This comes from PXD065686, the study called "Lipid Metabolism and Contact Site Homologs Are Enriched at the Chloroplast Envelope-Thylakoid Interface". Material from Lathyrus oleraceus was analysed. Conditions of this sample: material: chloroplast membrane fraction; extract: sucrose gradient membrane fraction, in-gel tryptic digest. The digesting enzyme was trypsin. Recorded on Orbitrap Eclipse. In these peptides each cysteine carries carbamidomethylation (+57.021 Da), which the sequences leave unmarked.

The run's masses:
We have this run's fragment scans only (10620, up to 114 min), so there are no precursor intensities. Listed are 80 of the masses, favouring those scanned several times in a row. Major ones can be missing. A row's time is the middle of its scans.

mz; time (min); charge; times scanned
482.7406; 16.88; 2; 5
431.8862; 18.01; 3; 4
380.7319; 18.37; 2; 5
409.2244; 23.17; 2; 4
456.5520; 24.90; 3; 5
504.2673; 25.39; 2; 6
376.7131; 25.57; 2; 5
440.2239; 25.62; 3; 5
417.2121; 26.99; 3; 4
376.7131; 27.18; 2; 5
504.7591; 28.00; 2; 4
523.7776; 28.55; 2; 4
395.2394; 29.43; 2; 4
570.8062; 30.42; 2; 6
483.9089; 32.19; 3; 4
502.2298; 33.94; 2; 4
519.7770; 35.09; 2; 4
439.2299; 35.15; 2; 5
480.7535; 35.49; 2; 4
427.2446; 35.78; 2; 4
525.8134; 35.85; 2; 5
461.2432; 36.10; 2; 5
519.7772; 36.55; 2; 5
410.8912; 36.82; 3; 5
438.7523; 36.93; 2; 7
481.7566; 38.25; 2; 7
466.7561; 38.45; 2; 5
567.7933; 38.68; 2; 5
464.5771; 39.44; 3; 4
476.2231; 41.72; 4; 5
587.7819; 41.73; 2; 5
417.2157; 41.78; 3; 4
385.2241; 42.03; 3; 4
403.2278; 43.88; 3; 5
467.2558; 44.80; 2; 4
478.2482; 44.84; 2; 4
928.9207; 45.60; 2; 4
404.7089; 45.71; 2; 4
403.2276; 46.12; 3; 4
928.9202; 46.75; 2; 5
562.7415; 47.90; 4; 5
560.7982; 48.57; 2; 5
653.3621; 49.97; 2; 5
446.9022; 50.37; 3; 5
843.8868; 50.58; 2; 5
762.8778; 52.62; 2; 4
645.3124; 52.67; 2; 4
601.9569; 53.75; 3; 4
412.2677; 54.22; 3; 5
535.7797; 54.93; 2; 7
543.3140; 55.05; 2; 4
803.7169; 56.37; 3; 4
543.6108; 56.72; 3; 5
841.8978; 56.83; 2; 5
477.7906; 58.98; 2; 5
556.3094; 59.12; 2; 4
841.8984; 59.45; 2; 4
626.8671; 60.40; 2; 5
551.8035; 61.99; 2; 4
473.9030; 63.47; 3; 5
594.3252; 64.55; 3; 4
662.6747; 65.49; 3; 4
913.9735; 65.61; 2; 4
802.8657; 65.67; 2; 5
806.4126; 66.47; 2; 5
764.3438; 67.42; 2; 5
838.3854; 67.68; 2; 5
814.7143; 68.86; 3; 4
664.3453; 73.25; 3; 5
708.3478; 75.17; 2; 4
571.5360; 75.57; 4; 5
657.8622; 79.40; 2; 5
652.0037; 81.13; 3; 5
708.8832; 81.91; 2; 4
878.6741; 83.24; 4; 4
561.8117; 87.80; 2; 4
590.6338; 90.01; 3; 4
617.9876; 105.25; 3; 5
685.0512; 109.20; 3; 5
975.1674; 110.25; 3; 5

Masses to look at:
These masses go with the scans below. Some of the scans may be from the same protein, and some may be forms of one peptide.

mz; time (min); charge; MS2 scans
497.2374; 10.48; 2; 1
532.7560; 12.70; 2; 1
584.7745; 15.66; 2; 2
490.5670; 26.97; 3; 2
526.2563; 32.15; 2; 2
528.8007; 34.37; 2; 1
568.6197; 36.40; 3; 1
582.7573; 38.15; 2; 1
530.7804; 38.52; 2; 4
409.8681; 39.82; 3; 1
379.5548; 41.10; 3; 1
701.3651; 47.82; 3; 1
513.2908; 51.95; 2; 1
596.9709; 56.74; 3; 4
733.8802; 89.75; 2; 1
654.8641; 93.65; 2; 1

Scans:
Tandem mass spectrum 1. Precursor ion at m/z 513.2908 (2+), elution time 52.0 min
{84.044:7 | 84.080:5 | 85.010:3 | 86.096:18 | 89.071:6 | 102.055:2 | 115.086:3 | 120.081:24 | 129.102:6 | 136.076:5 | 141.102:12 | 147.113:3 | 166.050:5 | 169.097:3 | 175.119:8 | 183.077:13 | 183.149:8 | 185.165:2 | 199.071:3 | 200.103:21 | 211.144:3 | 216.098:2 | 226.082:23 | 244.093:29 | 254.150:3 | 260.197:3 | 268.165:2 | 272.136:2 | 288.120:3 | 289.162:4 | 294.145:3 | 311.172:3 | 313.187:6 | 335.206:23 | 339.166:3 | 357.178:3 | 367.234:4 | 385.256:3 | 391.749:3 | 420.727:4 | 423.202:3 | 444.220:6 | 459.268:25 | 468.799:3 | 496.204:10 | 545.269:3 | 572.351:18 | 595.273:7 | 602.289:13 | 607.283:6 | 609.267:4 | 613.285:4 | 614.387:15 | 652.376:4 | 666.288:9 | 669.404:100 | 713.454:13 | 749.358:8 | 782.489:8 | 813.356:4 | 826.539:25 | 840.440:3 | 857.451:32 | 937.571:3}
Fragment ions: 84.04 -> imm E-H2O | 86.10 -> imm L/I | 102.06 -> a1 | 175.12 -> y1 | 183.15 -> LP-CO internal | 211.14 -> LP internal | 216.10 -> a2 | 226.08 -> b2-H2O | 244.09 -> b2 | 268.17 -> PLG internal | 272.14 -> y2-NH3 | 289.16 -> y2 | 335.21 -> y6^2 | 339.17 -> b3-H2O | 357.18 -> b3 | 391.75 -> y7^2 | 459.27 -> y4 | 572.35 -> y5 | 652.38 -> y6-NH3 | 669.40 -> y6 | 782.49 -> y7
Potential peptides:
- ENLPLGINR (99%)
Source protein: Vitamin K epoxide reductase domain-containing protein (KIW84_024406, A0A9D4YFM1)
Likely co-fragmented peptide: AQLVTPGVLK/2 at m/z 513.32, with 147.11 -> y1 | 200.10 -> b2 | 260.20 -> y2 | 313.19 -> b3 | 614.39 -> y6 | 713.45 -> y7 | 826.54 -> y8

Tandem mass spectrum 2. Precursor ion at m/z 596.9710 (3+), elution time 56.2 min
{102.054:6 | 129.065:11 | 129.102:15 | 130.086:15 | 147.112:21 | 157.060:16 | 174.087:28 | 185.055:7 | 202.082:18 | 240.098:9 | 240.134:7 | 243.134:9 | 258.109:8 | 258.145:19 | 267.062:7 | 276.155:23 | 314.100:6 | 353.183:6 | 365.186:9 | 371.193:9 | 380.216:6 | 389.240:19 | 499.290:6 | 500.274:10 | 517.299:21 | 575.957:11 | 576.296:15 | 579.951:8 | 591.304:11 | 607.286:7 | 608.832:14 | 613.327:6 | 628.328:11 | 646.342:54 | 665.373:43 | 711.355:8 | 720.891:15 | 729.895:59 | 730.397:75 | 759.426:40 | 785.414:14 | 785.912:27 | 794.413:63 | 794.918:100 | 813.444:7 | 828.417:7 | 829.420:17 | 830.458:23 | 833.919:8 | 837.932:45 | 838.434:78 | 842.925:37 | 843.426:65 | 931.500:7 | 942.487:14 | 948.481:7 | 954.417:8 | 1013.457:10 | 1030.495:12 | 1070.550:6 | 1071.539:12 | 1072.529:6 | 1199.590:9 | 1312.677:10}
Fragment ions: 102.05 -> imm E | 129.10 -> y1-H2O | 130.09 -> y1-NH3 | 147.11 -> y1 | 174.09 -> a2 | 185.06 -> b2-NH3 | 202.08 -> b2 | 240.10 -> EQ-H2O internal | 243.13 -> EL internal | 258.11 -> EQ internal | 258.15 -> y2-H2O | 276.16 -> y2 | 314.10 -> b3-NH3 | 353.18 -> IEQ-H2O internal | 371.19 -> IEQ internal | 380.22 -> y6^2 | 389.24 -> y3 | 499.29 -> y4-H2O | 500.27 -> y4-NH3 | 517.30 -> y4 | 608.83 -> y10^2 | 628.33 -> y5-H2O | 646.34 -> y5 | 665.37 -> y11^2 | 720.89 -> y12-H2O^2 | 729.90 -> y12^2 | 730.40 -> y12^2 iso1 | 759.43 -> y6 | 785.41 -> y13-H2O^2 | 785.91 -> y13-H2O^2 iso1 | 794.41 -> y13^2 | 794.92 -> y13^2 iso1 | 813.44 -> y7-NH3 | 829.42 -> y14-NH3^2 | 830.46 -> y7 | 837.93 -> y14^2 | 838.43 -> y14^2 iso1 | 1013.46 -> b9-NH3
Potential peptides:
- NSEELRETAIEQLEK (99%)
Source protein: ATP synthase subunit b, chloroplastic (atpF, P08214)

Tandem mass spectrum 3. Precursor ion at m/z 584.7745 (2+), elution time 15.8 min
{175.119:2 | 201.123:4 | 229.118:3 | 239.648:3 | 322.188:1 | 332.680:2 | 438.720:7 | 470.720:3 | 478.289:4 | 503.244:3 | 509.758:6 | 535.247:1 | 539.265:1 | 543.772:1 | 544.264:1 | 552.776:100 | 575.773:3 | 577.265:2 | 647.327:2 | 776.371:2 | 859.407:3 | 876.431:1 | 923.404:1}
Fragment ions: 175.12 -> y1 | 201.12 -> a2 | 229.12 -> b2 | 322.19 -> y2 | 332.68 -> y5^2 | 438.72 -> y7-CH4SO^2 | 470.72 -> y7^2 | 478.29 -> y3 | 503.24 -> y8-CH4SO^2 | 535.25 -> y8^2 | 552.78 -> precursor-CH4SO^2 | 575.77 -> precursor-H2O^2 | 647.33 -> y5-NH3 | 776.37 -> y6-NH3 | 876.43 -> y7-CH4SO | 923.40 -> y7-NH3
Potential peptides:
- VEM[Oxidation]EADRFR (99%)
Source protein: ATP synthase subunit b, chloroplastic (atpF, P08214)

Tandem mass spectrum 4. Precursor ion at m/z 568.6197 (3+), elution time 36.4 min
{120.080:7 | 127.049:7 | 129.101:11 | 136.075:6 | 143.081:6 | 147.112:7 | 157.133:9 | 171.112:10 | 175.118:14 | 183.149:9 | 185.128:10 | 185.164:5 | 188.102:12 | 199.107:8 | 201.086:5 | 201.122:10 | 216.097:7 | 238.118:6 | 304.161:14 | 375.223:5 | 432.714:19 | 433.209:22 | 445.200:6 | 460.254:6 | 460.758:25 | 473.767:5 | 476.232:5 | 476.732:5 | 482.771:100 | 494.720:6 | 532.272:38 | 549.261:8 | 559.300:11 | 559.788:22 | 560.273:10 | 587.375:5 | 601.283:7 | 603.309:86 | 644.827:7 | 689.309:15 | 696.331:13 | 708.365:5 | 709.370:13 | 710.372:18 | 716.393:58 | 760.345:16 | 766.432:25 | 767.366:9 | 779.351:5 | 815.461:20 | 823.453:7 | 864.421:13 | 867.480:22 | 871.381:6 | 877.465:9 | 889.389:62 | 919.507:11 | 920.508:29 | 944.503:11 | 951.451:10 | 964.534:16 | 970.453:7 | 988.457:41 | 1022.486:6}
Fragment ions: 157.13 -> IA-CO internal | 171.11 -> AV internal | 175.12 -> y1 | 185.13 -> IA internal | 188.10 -> TN-CO internal | 201.09 -> EA internal | 216.10 -> TN internal | 304.16 -> y2 | 445.20 -> b8^2 | 532.27 -> y4 | 603.31 -> y5 | 689.31 -> b6 | 716.39 -> y6 | 760.35 -> b7 | 815.46 -> y7 | 871.38 -> b8-H2O | 889.39 -> b8 | 944.50 -> y8 | 970.45 -> b9-H2O | 988.46 -> b9
Potential peptides:
- KESTNEAEVIAVEER (99%)
Source protein: PsbP domain-containing protein 2 (KIW84_051923, A0A9D5ABA6)

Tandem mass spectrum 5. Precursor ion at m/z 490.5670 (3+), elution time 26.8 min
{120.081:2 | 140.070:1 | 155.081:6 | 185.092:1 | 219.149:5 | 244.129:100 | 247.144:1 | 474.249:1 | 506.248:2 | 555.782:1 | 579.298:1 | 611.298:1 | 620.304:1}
Fragment ions: 244.13 -> y2-H2O | 474.25 -> y8-CH4SO^2 | 506.25 -> y8^2 | 555.78 -> y9^2 | 611.30 -> y10-H2O^2 | 620.30 -> y10^2
Potential peptides:
- ETEVM[Oxidation]LKDVM[Oxidation]DK (90%)
Source protein: Uncharacterized protein (KIW84_057006, A0A9D5AHJ7)

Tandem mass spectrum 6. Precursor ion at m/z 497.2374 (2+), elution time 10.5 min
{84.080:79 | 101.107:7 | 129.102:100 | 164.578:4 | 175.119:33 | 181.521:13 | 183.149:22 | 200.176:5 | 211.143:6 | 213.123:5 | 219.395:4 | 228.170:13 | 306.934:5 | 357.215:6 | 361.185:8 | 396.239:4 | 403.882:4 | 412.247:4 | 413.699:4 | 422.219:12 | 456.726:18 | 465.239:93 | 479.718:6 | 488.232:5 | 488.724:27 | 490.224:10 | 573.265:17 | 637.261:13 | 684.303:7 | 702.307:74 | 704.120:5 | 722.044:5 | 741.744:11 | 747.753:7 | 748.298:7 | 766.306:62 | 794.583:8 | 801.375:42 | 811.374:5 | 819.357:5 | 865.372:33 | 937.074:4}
Fragment ions: 84.08 -> imm K-NH3 | 101.11 -> a1 | 175.12 -> y1 | 200.18 -> a2 | 211.14 -> b2-NH3 | 228.17 -> b2 | 357.22 -> b3 | 361.19 -> y3 | 465.24 -> precursor-CH4SO^2 | 488.23 -> precursor-H2O^2 | 488.72 -> precursor-NH3^2 | 490.22 -> y4 | 573.27 -> y5-CH4SO | 637.26 -> y5 | 702.31 -> y6-CH4SO | 748.30 -> y6-H2O | 766.31 -> y6 | 801.38 -> y7-CH4SO | 819.36 -> b7 | 865.37 -> y7
Potential peptides:
- KVEM[Oxidation]EADR (99%)
Source protein: ATP synthase subunit b, chloroplastic (atpF, P08214)

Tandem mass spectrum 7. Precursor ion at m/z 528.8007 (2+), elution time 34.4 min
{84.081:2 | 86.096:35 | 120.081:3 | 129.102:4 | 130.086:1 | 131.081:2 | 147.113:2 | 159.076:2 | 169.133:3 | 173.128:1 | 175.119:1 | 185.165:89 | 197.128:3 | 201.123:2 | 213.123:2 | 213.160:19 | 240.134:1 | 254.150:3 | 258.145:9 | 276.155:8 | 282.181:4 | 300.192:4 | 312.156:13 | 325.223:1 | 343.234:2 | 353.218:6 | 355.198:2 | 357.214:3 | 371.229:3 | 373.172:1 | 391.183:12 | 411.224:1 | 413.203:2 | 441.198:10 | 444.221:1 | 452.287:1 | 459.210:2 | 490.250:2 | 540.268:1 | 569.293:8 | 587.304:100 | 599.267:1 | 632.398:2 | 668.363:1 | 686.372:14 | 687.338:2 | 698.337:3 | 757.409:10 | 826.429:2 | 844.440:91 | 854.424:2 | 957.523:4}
Fragment ions: 84.08 -> imm K-NH3 | 86.10 -> imm L/I | 129.10 -> y1-H2O | 130.09 -> y1-NH3 | 131.08 -> SA-CO internal | 147.11 -> y1 | 159.08 -> SA internal | 169.13 -> VP-CO internal | 173.13 -> IS-CO internal | 185.17 -> a2 | 197.13 -> VP internal | 201.12 -> IS internal | 213.16 -> b2 | 258.15 -> y2-H2O | 276.16 -> y2 | 282.18 -> b3-H2O | 300.19 -> b3 | 312.16 -> PVD internal | 343.23 -> a4 | 353.22 -> b4-H2O | 355.20 -> SAVP internal | 371.23 -> b4 | 373.17 -> y3-H2O | 391.18 -> y3 | 411.22 -> VPVD internal | 441.20 -> PVDE internal | 452.29 -> b5-H2O | 490.25 -> y4 | 569.29 -> y5-H2O | 587.30 -> y5 | 668.36 -> y6-H2O | 686.37 -> y6 | 757.41 -> y7 | 826.43 -> y8-H2O | 844.44 -> y8 | 957.52 -> y9
Potential peptides:
- VISAVPVDEK (99%)
Source protein: Uncharacterized protein (KIW84_057006, A0A9D5AHJ7)

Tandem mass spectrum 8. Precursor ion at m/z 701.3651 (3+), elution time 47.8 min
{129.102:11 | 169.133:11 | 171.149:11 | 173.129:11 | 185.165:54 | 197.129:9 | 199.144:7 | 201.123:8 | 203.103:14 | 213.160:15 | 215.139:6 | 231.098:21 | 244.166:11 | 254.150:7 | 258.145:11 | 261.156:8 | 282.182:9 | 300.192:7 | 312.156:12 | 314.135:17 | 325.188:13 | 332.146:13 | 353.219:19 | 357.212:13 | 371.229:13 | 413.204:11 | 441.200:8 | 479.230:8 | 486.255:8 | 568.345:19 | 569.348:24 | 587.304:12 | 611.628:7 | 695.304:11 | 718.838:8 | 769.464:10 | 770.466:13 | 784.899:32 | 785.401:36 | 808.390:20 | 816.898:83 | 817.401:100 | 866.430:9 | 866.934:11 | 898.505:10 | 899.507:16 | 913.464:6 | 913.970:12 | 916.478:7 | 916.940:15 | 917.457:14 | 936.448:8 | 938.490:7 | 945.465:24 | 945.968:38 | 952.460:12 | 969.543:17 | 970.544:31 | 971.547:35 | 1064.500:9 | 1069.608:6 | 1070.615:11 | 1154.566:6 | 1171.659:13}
Against scan 7, this peptide measures about 1045.49 Da heavier. Shared peaks include that scan's b2, b3 and b4.
Fragment ions: 129.10 -> y1-H2O | 185.17 -> a2 | 213.16 -> b2 | 258.15 -> SAV internal | 261.16 -> y2 | 282.18 -> b3-H2O | 300.19 -> b3 | 312.16 -> PVD internal | 353.22 -> b4-H2O | 371.23 -> b4 | 441.20 -> PVDE internal | 479.23 -> y4 | 695.30 -> y6 | 718.84 -> y12^2 | 784.90 -> y14-CH4SO^2 | 785.40 -> y14-CH4SO^2 iso1 | 808.39 -> y7 | 816.90 -> y14^2 | 817.40 -> y14^2 iso1 | 866.43 -> y15^2 | 866.93 -> y15^2 iso1 | 913.46 -> y17-CH4SO^2 | 913.97 -> y17-CH4SO^2 iso1 | 936.45 -> y8 | 945.47 -> y17^2 | 945.97 -> y17^2 iso1 | 1064.50 -> y9
Potential peptides:
- VISAVPVDEKQQLTDM[Oxidation]ANK (99%)
Source protein: Uncharacterized protein (KIW84_057006, A0A9D5AHJ7)

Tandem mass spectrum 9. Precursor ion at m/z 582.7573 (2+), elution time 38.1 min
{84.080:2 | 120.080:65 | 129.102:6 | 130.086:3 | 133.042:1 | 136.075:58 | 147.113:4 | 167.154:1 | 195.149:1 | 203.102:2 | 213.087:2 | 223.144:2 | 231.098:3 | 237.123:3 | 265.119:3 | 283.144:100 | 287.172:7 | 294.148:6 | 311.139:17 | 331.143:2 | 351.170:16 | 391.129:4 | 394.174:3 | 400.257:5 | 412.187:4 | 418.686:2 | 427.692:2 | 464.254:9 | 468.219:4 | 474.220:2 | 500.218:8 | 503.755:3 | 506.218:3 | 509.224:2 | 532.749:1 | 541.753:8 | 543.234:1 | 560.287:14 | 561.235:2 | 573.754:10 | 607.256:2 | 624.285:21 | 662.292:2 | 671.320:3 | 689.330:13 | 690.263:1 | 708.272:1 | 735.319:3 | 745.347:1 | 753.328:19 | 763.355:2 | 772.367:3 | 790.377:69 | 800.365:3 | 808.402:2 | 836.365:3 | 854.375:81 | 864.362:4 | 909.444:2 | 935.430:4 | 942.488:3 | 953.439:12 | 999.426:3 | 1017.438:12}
Fragment ions: 84.08 -> imm K-NH3 | 120.08 -> imm F | 129.10 -> y1-H2O | 130.09 -> y1-NH3 | 133.04 -> imm C(cam) | 136.08 -> imm Y | 147.11 -> y1 | 203.10 -> TE-CO internal | 213.09 -> TE-H2O internal | 231.10 -> TE internal | 237.12 -> YT-CO internal | 265.12 -> YT internal | 283.14 -> a2 | 287.17 -> y3-CH4SO | 294.15 -> y2 | 311.14 -> b2 | 331.14 -> CLG internal | 351.17 -> y3 | 391.13 -> TEC internal | 394.17 -> b3-H2O | 400.26 -> y4-CH4SO | 412.19 -> b3 | 418.69 -> y7-H2O^2 | 427.69 -> y7^2 | 464.25 -> y4 | 500.22 -> y8-H2O^2 | 509.22 -> y8^2 | 560.29 -> y5-CH4SO | 573.75 -> precursor-H2O^2 | 607.26 -> y5-NH3 | 624.29 -> y5 | 689.33 -> y6-CH4SO | 735.32 -> y6-H2O | 753.33 -> y6 | 790.38 -> y7-CH4SO | 836.37 -> y7-H2O | 854.38 -> y7 | 953.44 -> y8-CH4SO | 999.43 -> y8-H2O | 1017.44 -> y8
Potential peptides:
- FYTECLGM[Oxidation]K (99%)
Source protein: lactoylglutathione lyase (KIW84_050742, A0A9D4WKA8)

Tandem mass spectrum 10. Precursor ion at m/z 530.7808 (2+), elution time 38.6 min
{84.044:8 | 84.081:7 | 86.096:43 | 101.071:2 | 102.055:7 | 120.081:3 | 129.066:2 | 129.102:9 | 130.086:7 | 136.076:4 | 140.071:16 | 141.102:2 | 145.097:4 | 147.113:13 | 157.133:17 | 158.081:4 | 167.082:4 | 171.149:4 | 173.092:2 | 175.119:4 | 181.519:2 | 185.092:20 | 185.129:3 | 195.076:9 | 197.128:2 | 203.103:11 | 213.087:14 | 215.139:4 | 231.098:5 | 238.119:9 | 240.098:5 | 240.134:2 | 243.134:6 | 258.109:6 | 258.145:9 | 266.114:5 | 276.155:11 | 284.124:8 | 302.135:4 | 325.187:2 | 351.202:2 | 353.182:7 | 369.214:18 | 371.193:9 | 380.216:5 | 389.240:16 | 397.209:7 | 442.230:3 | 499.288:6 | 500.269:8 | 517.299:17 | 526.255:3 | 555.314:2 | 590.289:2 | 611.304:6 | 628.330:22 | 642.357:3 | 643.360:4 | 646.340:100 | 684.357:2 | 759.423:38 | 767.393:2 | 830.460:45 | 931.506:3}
Against scan 2, this peptide measures about 728.34 Da lighter. Recurring here: scan 2's y1, y2, y3, y4, y5, y6, y6^2 and y7.
Fragment ions: 84.04 -> imm E-H2O | 84.08 -> imm K-NH3 | 86.10 -> imm L/I | 101.07 -> imm Q | 102.06 -> a1 | 129.10 -> y1-H2O | 130.09 -> y1-NH3 | 145.10 -> TA-CO internal | 147.11 -> y1 | 157.13 -> AI-CO internal | 173.09 -> TA internal | 185.13 -> AI internal | 203.10 -> a2 | 213.09 -> b2-H2O | 215.14 -> IE-CO internal | 231.10 -> b2 | 240.10 -> EQ-H2O internal | 243.13 -> IE internal | 258.11 -> EQ internal | 258.15 -> y2-H2O | 276.16 -> y2 | 284.12 -> b3-H2O | 302.14 -> b3 | 353.18 -> IEQ-H2O internal | 371.19 -> IEQ internal | 380.22 -> y6^2 | 389.24 -> y3 | 397.21 -> b4-H2O | 442.23 -> AIEQ internal | 499.29 -> y4-H2O | 500.27 -> y4-NH3 | 517.30 -> y4 | 526.26 -> b5-H2O | 628.33 -> y5-H2O | 646.34 -> y5 | 759.42 -> y6 | 767.39 -> b7-H2O | 830.46 -> y7 | 931.51 -> y8
Potential peptides:
- ETAIEQLEK (99%)
Source protein: ATP synthase subunit b, chloroplastic (atpF, P08214)

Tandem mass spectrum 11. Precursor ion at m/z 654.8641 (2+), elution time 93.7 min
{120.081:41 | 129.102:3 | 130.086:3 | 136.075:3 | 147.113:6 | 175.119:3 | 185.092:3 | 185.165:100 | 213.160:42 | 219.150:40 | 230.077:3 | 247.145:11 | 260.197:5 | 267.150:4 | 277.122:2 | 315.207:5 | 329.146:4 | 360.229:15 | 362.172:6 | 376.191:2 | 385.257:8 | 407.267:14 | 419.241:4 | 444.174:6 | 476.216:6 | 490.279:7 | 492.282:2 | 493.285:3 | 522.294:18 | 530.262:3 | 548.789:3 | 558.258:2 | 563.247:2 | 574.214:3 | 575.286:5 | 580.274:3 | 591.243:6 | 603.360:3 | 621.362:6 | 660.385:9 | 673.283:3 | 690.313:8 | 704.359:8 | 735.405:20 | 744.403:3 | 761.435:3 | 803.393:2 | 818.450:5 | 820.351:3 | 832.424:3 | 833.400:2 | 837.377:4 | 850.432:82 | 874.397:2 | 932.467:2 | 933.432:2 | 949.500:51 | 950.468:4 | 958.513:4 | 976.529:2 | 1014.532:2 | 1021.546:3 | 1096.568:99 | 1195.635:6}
Fragment ions: 120.08 -> imm F | 129.10 -> y1-H2O | 130.09 -> y1-NH3 | 147.11 -> y1 | 185.17 -> a2 | 213.16 -> b2 | 219.15 -> VF-CO internal | 230.08 -> DN internal | 247.15 -> VF internal | 260.20 -> y2 | 329.15 -> VDN internal | 360.23 -> b3 | 362.17 -> FVD internal | 376.19 -> DFL internal | 407.27 -> y3 | 444.17 -> DNVD internal | 476.22 -> FVDN internal | 522.29 -> y4 | 548.79 -> y9^2 | 621.36 -> y5 | 735.41 -> y6 | 832.42 -> y7-H2O | 833.40 -> y7-NH3 | 850.43 -> y7 | 932.47 -> y8-NH3 | 949.50 -> y8 | 1096.57 -> y9 | 1195.64 -> y10
Potential peptides:
- LVFVDNVDFLK (99%)
Source protein: lactoylglutathione lyase (KIW84_050742, A0A9D4WKA8)

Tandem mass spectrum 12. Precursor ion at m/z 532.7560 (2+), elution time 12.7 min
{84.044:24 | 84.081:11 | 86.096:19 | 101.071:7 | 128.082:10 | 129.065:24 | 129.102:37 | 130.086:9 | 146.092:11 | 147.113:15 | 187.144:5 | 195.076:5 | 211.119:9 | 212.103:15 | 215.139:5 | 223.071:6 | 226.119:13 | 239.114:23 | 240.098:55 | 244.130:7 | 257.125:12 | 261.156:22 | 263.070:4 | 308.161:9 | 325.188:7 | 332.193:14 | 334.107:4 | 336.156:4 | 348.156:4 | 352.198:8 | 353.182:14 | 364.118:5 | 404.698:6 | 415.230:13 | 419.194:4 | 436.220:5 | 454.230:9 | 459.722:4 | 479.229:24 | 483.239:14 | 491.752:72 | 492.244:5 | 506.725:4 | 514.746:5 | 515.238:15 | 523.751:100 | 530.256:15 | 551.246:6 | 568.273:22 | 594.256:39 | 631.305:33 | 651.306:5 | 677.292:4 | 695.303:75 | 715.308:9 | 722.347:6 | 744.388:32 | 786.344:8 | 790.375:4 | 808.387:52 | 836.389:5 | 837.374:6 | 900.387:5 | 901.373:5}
Relative to scan 8, the neutral mass is about 1037.58 Da lighter. The peaks in common include scan 8's y2, y4, y6 and y7.
Fragment ions: 84.04 -> imm Q-NH3 | 84.08 -> imm K-NH3 | 86.10 -> imm L/I | 101.07 -> a1 | 129.10 -> y1-H2O | 130.09 -> y1-NH3 | 147.11 -> y1 | 187.14 -> LT-CO internal | 215.14 -> LT internal | 239.11 -> b2-H2O | 240.10 -> b2-NH3 | 244.13 -> y2-NH3 | 257.13 -> b2 | 261.16 -> y2 | 263.07 -> DM[Oxidation] internal | 332.19 -> y3 | 334.11 -> DM[Oxidation]A internal | 348.16 -> y6^2 | 352.20 -> b3-H2O | 353.18 -> b3-NH3 | 364.12 -> TDM[Oxidation] internal | 404.70 -> y7^2 | 415.23 -> y4-CH4SO | 454.23 -> b4-NH3 | 459.72 -> y8-H2O^2 | 479.23 -> y4 | 523.75 -> precursor-H2O^2 | 530.26 -> y5-CH4SO | 568.27 -> b5-H2O | 594.26 -> y5 | 631.31 -> y6-CH4SO | 677.29 -> y6-H2O | 695.30 -> y6 | 715.31 -> b6-H2O | 744.39 -> y7-CH4SO | 786.34 -> b7-H2O | 790.38 -> y7-H2O | 808.39 -> y7 | 900.39 -> b8-H2O | 901.37 -> b8-NH3
Potential peptides:
- QQLTDM[Oxidation]ANK (99%)
Source protein: Uncharacterized protein (KIW84_057006, A0A9D5AHJ7)

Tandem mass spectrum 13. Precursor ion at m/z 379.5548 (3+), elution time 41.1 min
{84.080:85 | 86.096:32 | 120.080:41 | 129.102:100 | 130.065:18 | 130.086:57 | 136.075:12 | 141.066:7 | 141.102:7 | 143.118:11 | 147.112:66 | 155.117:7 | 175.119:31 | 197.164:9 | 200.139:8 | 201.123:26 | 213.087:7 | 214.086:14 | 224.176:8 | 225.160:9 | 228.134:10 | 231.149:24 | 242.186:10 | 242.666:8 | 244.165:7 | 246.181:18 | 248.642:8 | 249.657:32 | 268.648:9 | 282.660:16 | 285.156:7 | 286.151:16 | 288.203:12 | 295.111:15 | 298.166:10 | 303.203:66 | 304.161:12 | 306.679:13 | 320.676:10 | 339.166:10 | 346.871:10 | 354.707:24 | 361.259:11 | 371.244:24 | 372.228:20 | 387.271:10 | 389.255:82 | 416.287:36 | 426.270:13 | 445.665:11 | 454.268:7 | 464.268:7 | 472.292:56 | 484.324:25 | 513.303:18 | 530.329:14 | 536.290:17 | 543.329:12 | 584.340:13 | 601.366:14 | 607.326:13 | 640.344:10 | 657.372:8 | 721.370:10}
Fragment ions: 84.08 -> imm K-NH3 | 86.10 -> imm L/I | 120.08 -> imm F | 129.10 -> y1-H2O | 130.09 -> y1-NH3 | 147.11 -> y1 | 200.14 -> NI-CO internal | 224.18 -> b2-H2O | 225.16 -> b2-NH3 | 228.13 -> NI internal | 242.19 -> b2 | 246.18 -> y2 | 268.65 -> b4^2 | 285.16 -> NIG internal | 295.11 -> FM[Oxidation] internal | 303.20 -> y3 | 361.26 -> a3 | 371.24 -> b3-H2O | 372.23 -> b3-NH3 | 389.26 -> b3 | 416.29 -> y4 | 472.29 -> b4-CH4SO | 513.30 -> y5-NH3 | 530.33 -> y5 | 536.29 -> b4 | 543.33 -> b5-CH4SO | 584.34 -> y6-NH3 | 601.37 -> y6 | 607.33 -> b5 | 657.37 -> b6-CH4SO | 721.37 -> b6
Potential peptides:
- KLFM[Oxidation]ANIGVK (99%)
Source protein: Uncharacterized protein (KIW84_057006, A0A9D5AHJ7)

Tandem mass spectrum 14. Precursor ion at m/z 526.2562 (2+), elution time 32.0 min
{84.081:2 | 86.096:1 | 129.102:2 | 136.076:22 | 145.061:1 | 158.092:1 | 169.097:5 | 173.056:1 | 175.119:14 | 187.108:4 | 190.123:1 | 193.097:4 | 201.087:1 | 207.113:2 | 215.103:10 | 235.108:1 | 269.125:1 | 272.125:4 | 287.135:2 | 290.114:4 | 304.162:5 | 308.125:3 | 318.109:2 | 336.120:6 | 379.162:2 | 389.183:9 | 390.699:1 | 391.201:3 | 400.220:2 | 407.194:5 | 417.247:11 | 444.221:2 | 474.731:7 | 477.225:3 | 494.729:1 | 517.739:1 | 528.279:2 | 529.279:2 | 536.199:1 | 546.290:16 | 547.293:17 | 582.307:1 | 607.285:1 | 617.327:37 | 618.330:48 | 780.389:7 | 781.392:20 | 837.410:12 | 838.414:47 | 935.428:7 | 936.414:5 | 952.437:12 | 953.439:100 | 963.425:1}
Fragment ions: 86.10 -> imm L/I | 136.08 -> imm Y | 158.09 -> y1-NH3 | 175.12 -> y1 | 187.11 -> a2 | 215.10 -> b2 | 272.13 -> b3 | 287.14 -> y2-NH3 | 304.16 -> y2 | 336.12 -> N[Deamidated]GY internal | 390.70 -> y6^2 | 400.22 -> y3-NH3 | 417.25 -> y3 | 517.74 -> precursor-NH3^2 | 528.28 -> y4-H2O | 546.29 -> y4 | 617.33 -> y5 | 780.39 -> y6 | 837.41 -> y7 | 952.44 -> y8
Potential peptides:
- VN[Deamidated]GYAEIER (99%)
Source protein: ATP synthase subunit b, chloroplastic (atpF, P08214)

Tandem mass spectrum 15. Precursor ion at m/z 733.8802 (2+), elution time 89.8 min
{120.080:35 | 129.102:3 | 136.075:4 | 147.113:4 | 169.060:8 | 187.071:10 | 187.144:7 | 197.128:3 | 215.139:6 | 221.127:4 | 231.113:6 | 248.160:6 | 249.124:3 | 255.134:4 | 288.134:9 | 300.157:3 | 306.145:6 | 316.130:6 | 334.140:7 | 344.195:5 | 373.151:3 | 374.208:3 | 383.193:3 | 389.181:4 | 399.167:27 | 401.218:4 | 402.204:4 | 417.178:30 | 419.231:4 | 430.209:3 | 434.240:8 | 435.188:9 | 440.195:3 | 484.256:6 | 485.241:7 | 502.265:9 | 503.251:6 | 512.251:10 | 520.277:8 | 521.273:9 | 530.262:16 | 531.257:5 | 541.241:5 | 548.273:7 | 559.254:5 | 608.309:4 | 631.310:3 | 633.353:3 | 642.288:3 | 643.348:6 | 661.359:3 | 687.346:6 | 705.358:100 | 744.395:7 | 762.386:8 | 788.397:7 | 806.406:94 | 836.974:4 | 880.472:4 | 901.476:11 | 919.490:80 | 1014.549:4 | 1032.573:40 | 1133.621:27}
Fragment ions: 120.08 -> imm F | 129.10 -> y1-H2O | 147.11 -> y1 | 169.06 -> b2-H2O | 187.07 -> b2 | 187.14 -> TL-CO internal | 197.13 -> TL-H2O internal | 215.14 -> TL internal | 221.13 -> FT-CO internal | 231.11 -> FT-H2O internal | 248.16 -> y2 | 249.12 -> FT internal | 288.13 -> WT internal | 306.15 -> a3 | 316.13 -> b3-H2O | 334.14 -> b3 | 417.18 -> b4-H2O | 419.23 -> GFTL internal | 434.24 -> y3 | 435.19 -> b4 | 520.28 -> a5 | 521.27 -> y4 | 530.26 -> b5-H2O | 548.27 -> b5 | 559.25 -> PSSWT internal | 608.31 -> y5 | 643.35 -> b6-H2O | 661.36 -> b6 | 687.35 -> y6-H2O | 705.36 -> y6 | 744.40 -> b7-H2O | 788.40 -> y7-H2O | 806.41 -> y7 | 901.48 -> y8-H2O | 919.49 -> y8 | 1032.57 -> y9 | 1133.62 -> y10
Potential peptides:
- EGFTLLTPSSWTK (99%)
Source protein: PsbP domain-containing protein 2 (KIW84_051923, A0A9D5ABA6)

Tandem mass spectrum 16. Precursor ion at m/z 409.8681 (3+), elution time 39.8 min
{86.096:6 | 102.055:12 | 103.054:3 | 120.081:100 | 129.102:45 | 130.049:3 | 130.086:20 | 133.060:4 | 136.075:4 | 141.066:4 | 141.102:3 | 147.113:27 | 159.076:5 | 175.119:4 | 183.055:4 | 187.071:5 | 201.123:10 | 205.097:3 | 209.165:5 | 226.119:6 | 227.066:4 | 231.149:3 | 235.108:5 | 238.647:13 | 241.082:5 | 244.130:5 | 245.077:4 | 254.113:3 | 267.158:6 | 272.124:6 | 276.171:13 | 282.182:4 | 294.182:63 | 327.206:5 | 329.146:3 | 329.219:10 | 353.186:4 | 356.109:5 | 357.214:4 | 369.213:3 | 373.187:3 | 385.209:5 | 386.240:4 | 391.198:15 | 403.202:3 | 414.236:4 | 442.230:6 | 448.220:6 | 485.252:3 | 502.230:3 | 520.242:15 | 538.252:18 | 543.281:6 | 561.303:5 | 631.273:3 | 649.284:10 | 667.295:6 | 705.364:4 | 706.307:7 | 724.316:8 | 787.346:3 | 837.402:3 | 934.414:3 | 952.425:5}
Fragment ions: 102.06 -> a1 | 120.08 -> imm F | 129.10 -> y1-H2O | 130.09 -> y1-NH3 | 147.11 -> y1 | 241.08 -> b2-H2O | 391.20 -> KFD internal | 414.24 -> EVGK internal | 448.22 -> GKFD internal | 485.25 -> y8^2 | 520.24 -> y4-H2O | 538.25 -> y4 | 543.28 -> b5 | 934.41 -> b8-H2O | 952.43 -> b8
Potential peptides:
- EEVGKFDFEK (98%)
Source protein: Jasmonoyl--L-amino acid synthetase jar6 (KIW84_045425, A0A9D4XKD6)

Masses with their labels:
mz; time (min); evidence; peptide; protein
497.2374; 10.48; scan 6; KVEM[Oxidation]EADR; atpF
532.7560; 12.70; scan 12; QQLTDM[Oxidation]ANK; Uncharacterized protein (A0A9D5AHJ7)
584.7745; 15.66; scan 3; VEM[Oxidation]EADRFR; atpF
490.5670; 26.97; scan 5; ETEVM[Oxidation]LKDVM[Oxidation]DK; Uncharacterized protein (A0A9D5AHJ7)
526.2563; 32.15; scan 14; VN[Deamidated]GYAEIER; atpF
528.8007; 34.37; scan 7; VISAVPVDEK; Uncharacterized protein (A0A9D5AHJ7)
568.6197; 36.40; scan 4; KESTNEAEVIAVEER; PsbP domain-containing protein 2 (A0A9D5ABA6)
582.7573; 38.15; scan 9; FYTECLGM[Oxidation]K; lactoylglutathione lyase (A0A9D4WKA8)
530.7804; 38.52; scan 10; ETAIEQLEK; atpF
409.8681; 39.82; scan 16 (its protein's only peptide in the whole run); EEVGKFDFEK; Jasmonoyl--L-amino acid synthetase jar6 (A0A9D4XKD6) (rests on one peptide)
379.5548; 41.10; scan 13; KLFM[Oxidation]ANIGVK; Uncharacterized protein (A0A9D5AHJ7)
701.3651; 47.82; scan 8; VISAVPVDEKQQLTDM[Oxidation]ANK; Uncharacterized protein (A0A9D5AHJ7)
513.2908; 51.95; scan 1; ENLPLGINR; Vitamin K epoxide reductase domain-containing protein (A0A9D4YFM1)
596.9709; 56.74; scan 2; NSEELRETAIEQLEK; atpF
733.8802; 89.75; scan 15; EGFTLLTPSSWTK; PsbP domain-containing protein 2 (A0A9D5ABA6)
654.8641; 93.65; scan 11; LVFVDNVDFLK; lactoylglutathione lyase (A0A9D4WKA8)

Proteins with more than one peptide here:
- Scans 2, 3, 6, 10 and 14: 5 peptides of ATP synthase subunit b, chloroplastic (atpF, P08214). These scans cover residues 55-69 and 76-94 of its 172 residues.
- Scans 4 and 15: 2 peptides of PsbP domain-containing protein 2 (KIW84_051923, A0A9D5ABA6). These scans cover residues 91-103 and 155-169 of its 239 residues.
- Scans 5, 7, 8, 12 and 13: 5 peptides of Uncharacterized protein (KIW84_057006, A0A9D5AHJ7). These scans cover residues 112-121, 167-185 and 211-222 of its 230 residues.
- Scans 9 and 11: 2 peptides of lactoylglutathione lyase (KIW84_050742, A0A9D4WKA8). These scans cover residues 109-117 and 341-351 of its 354 residues.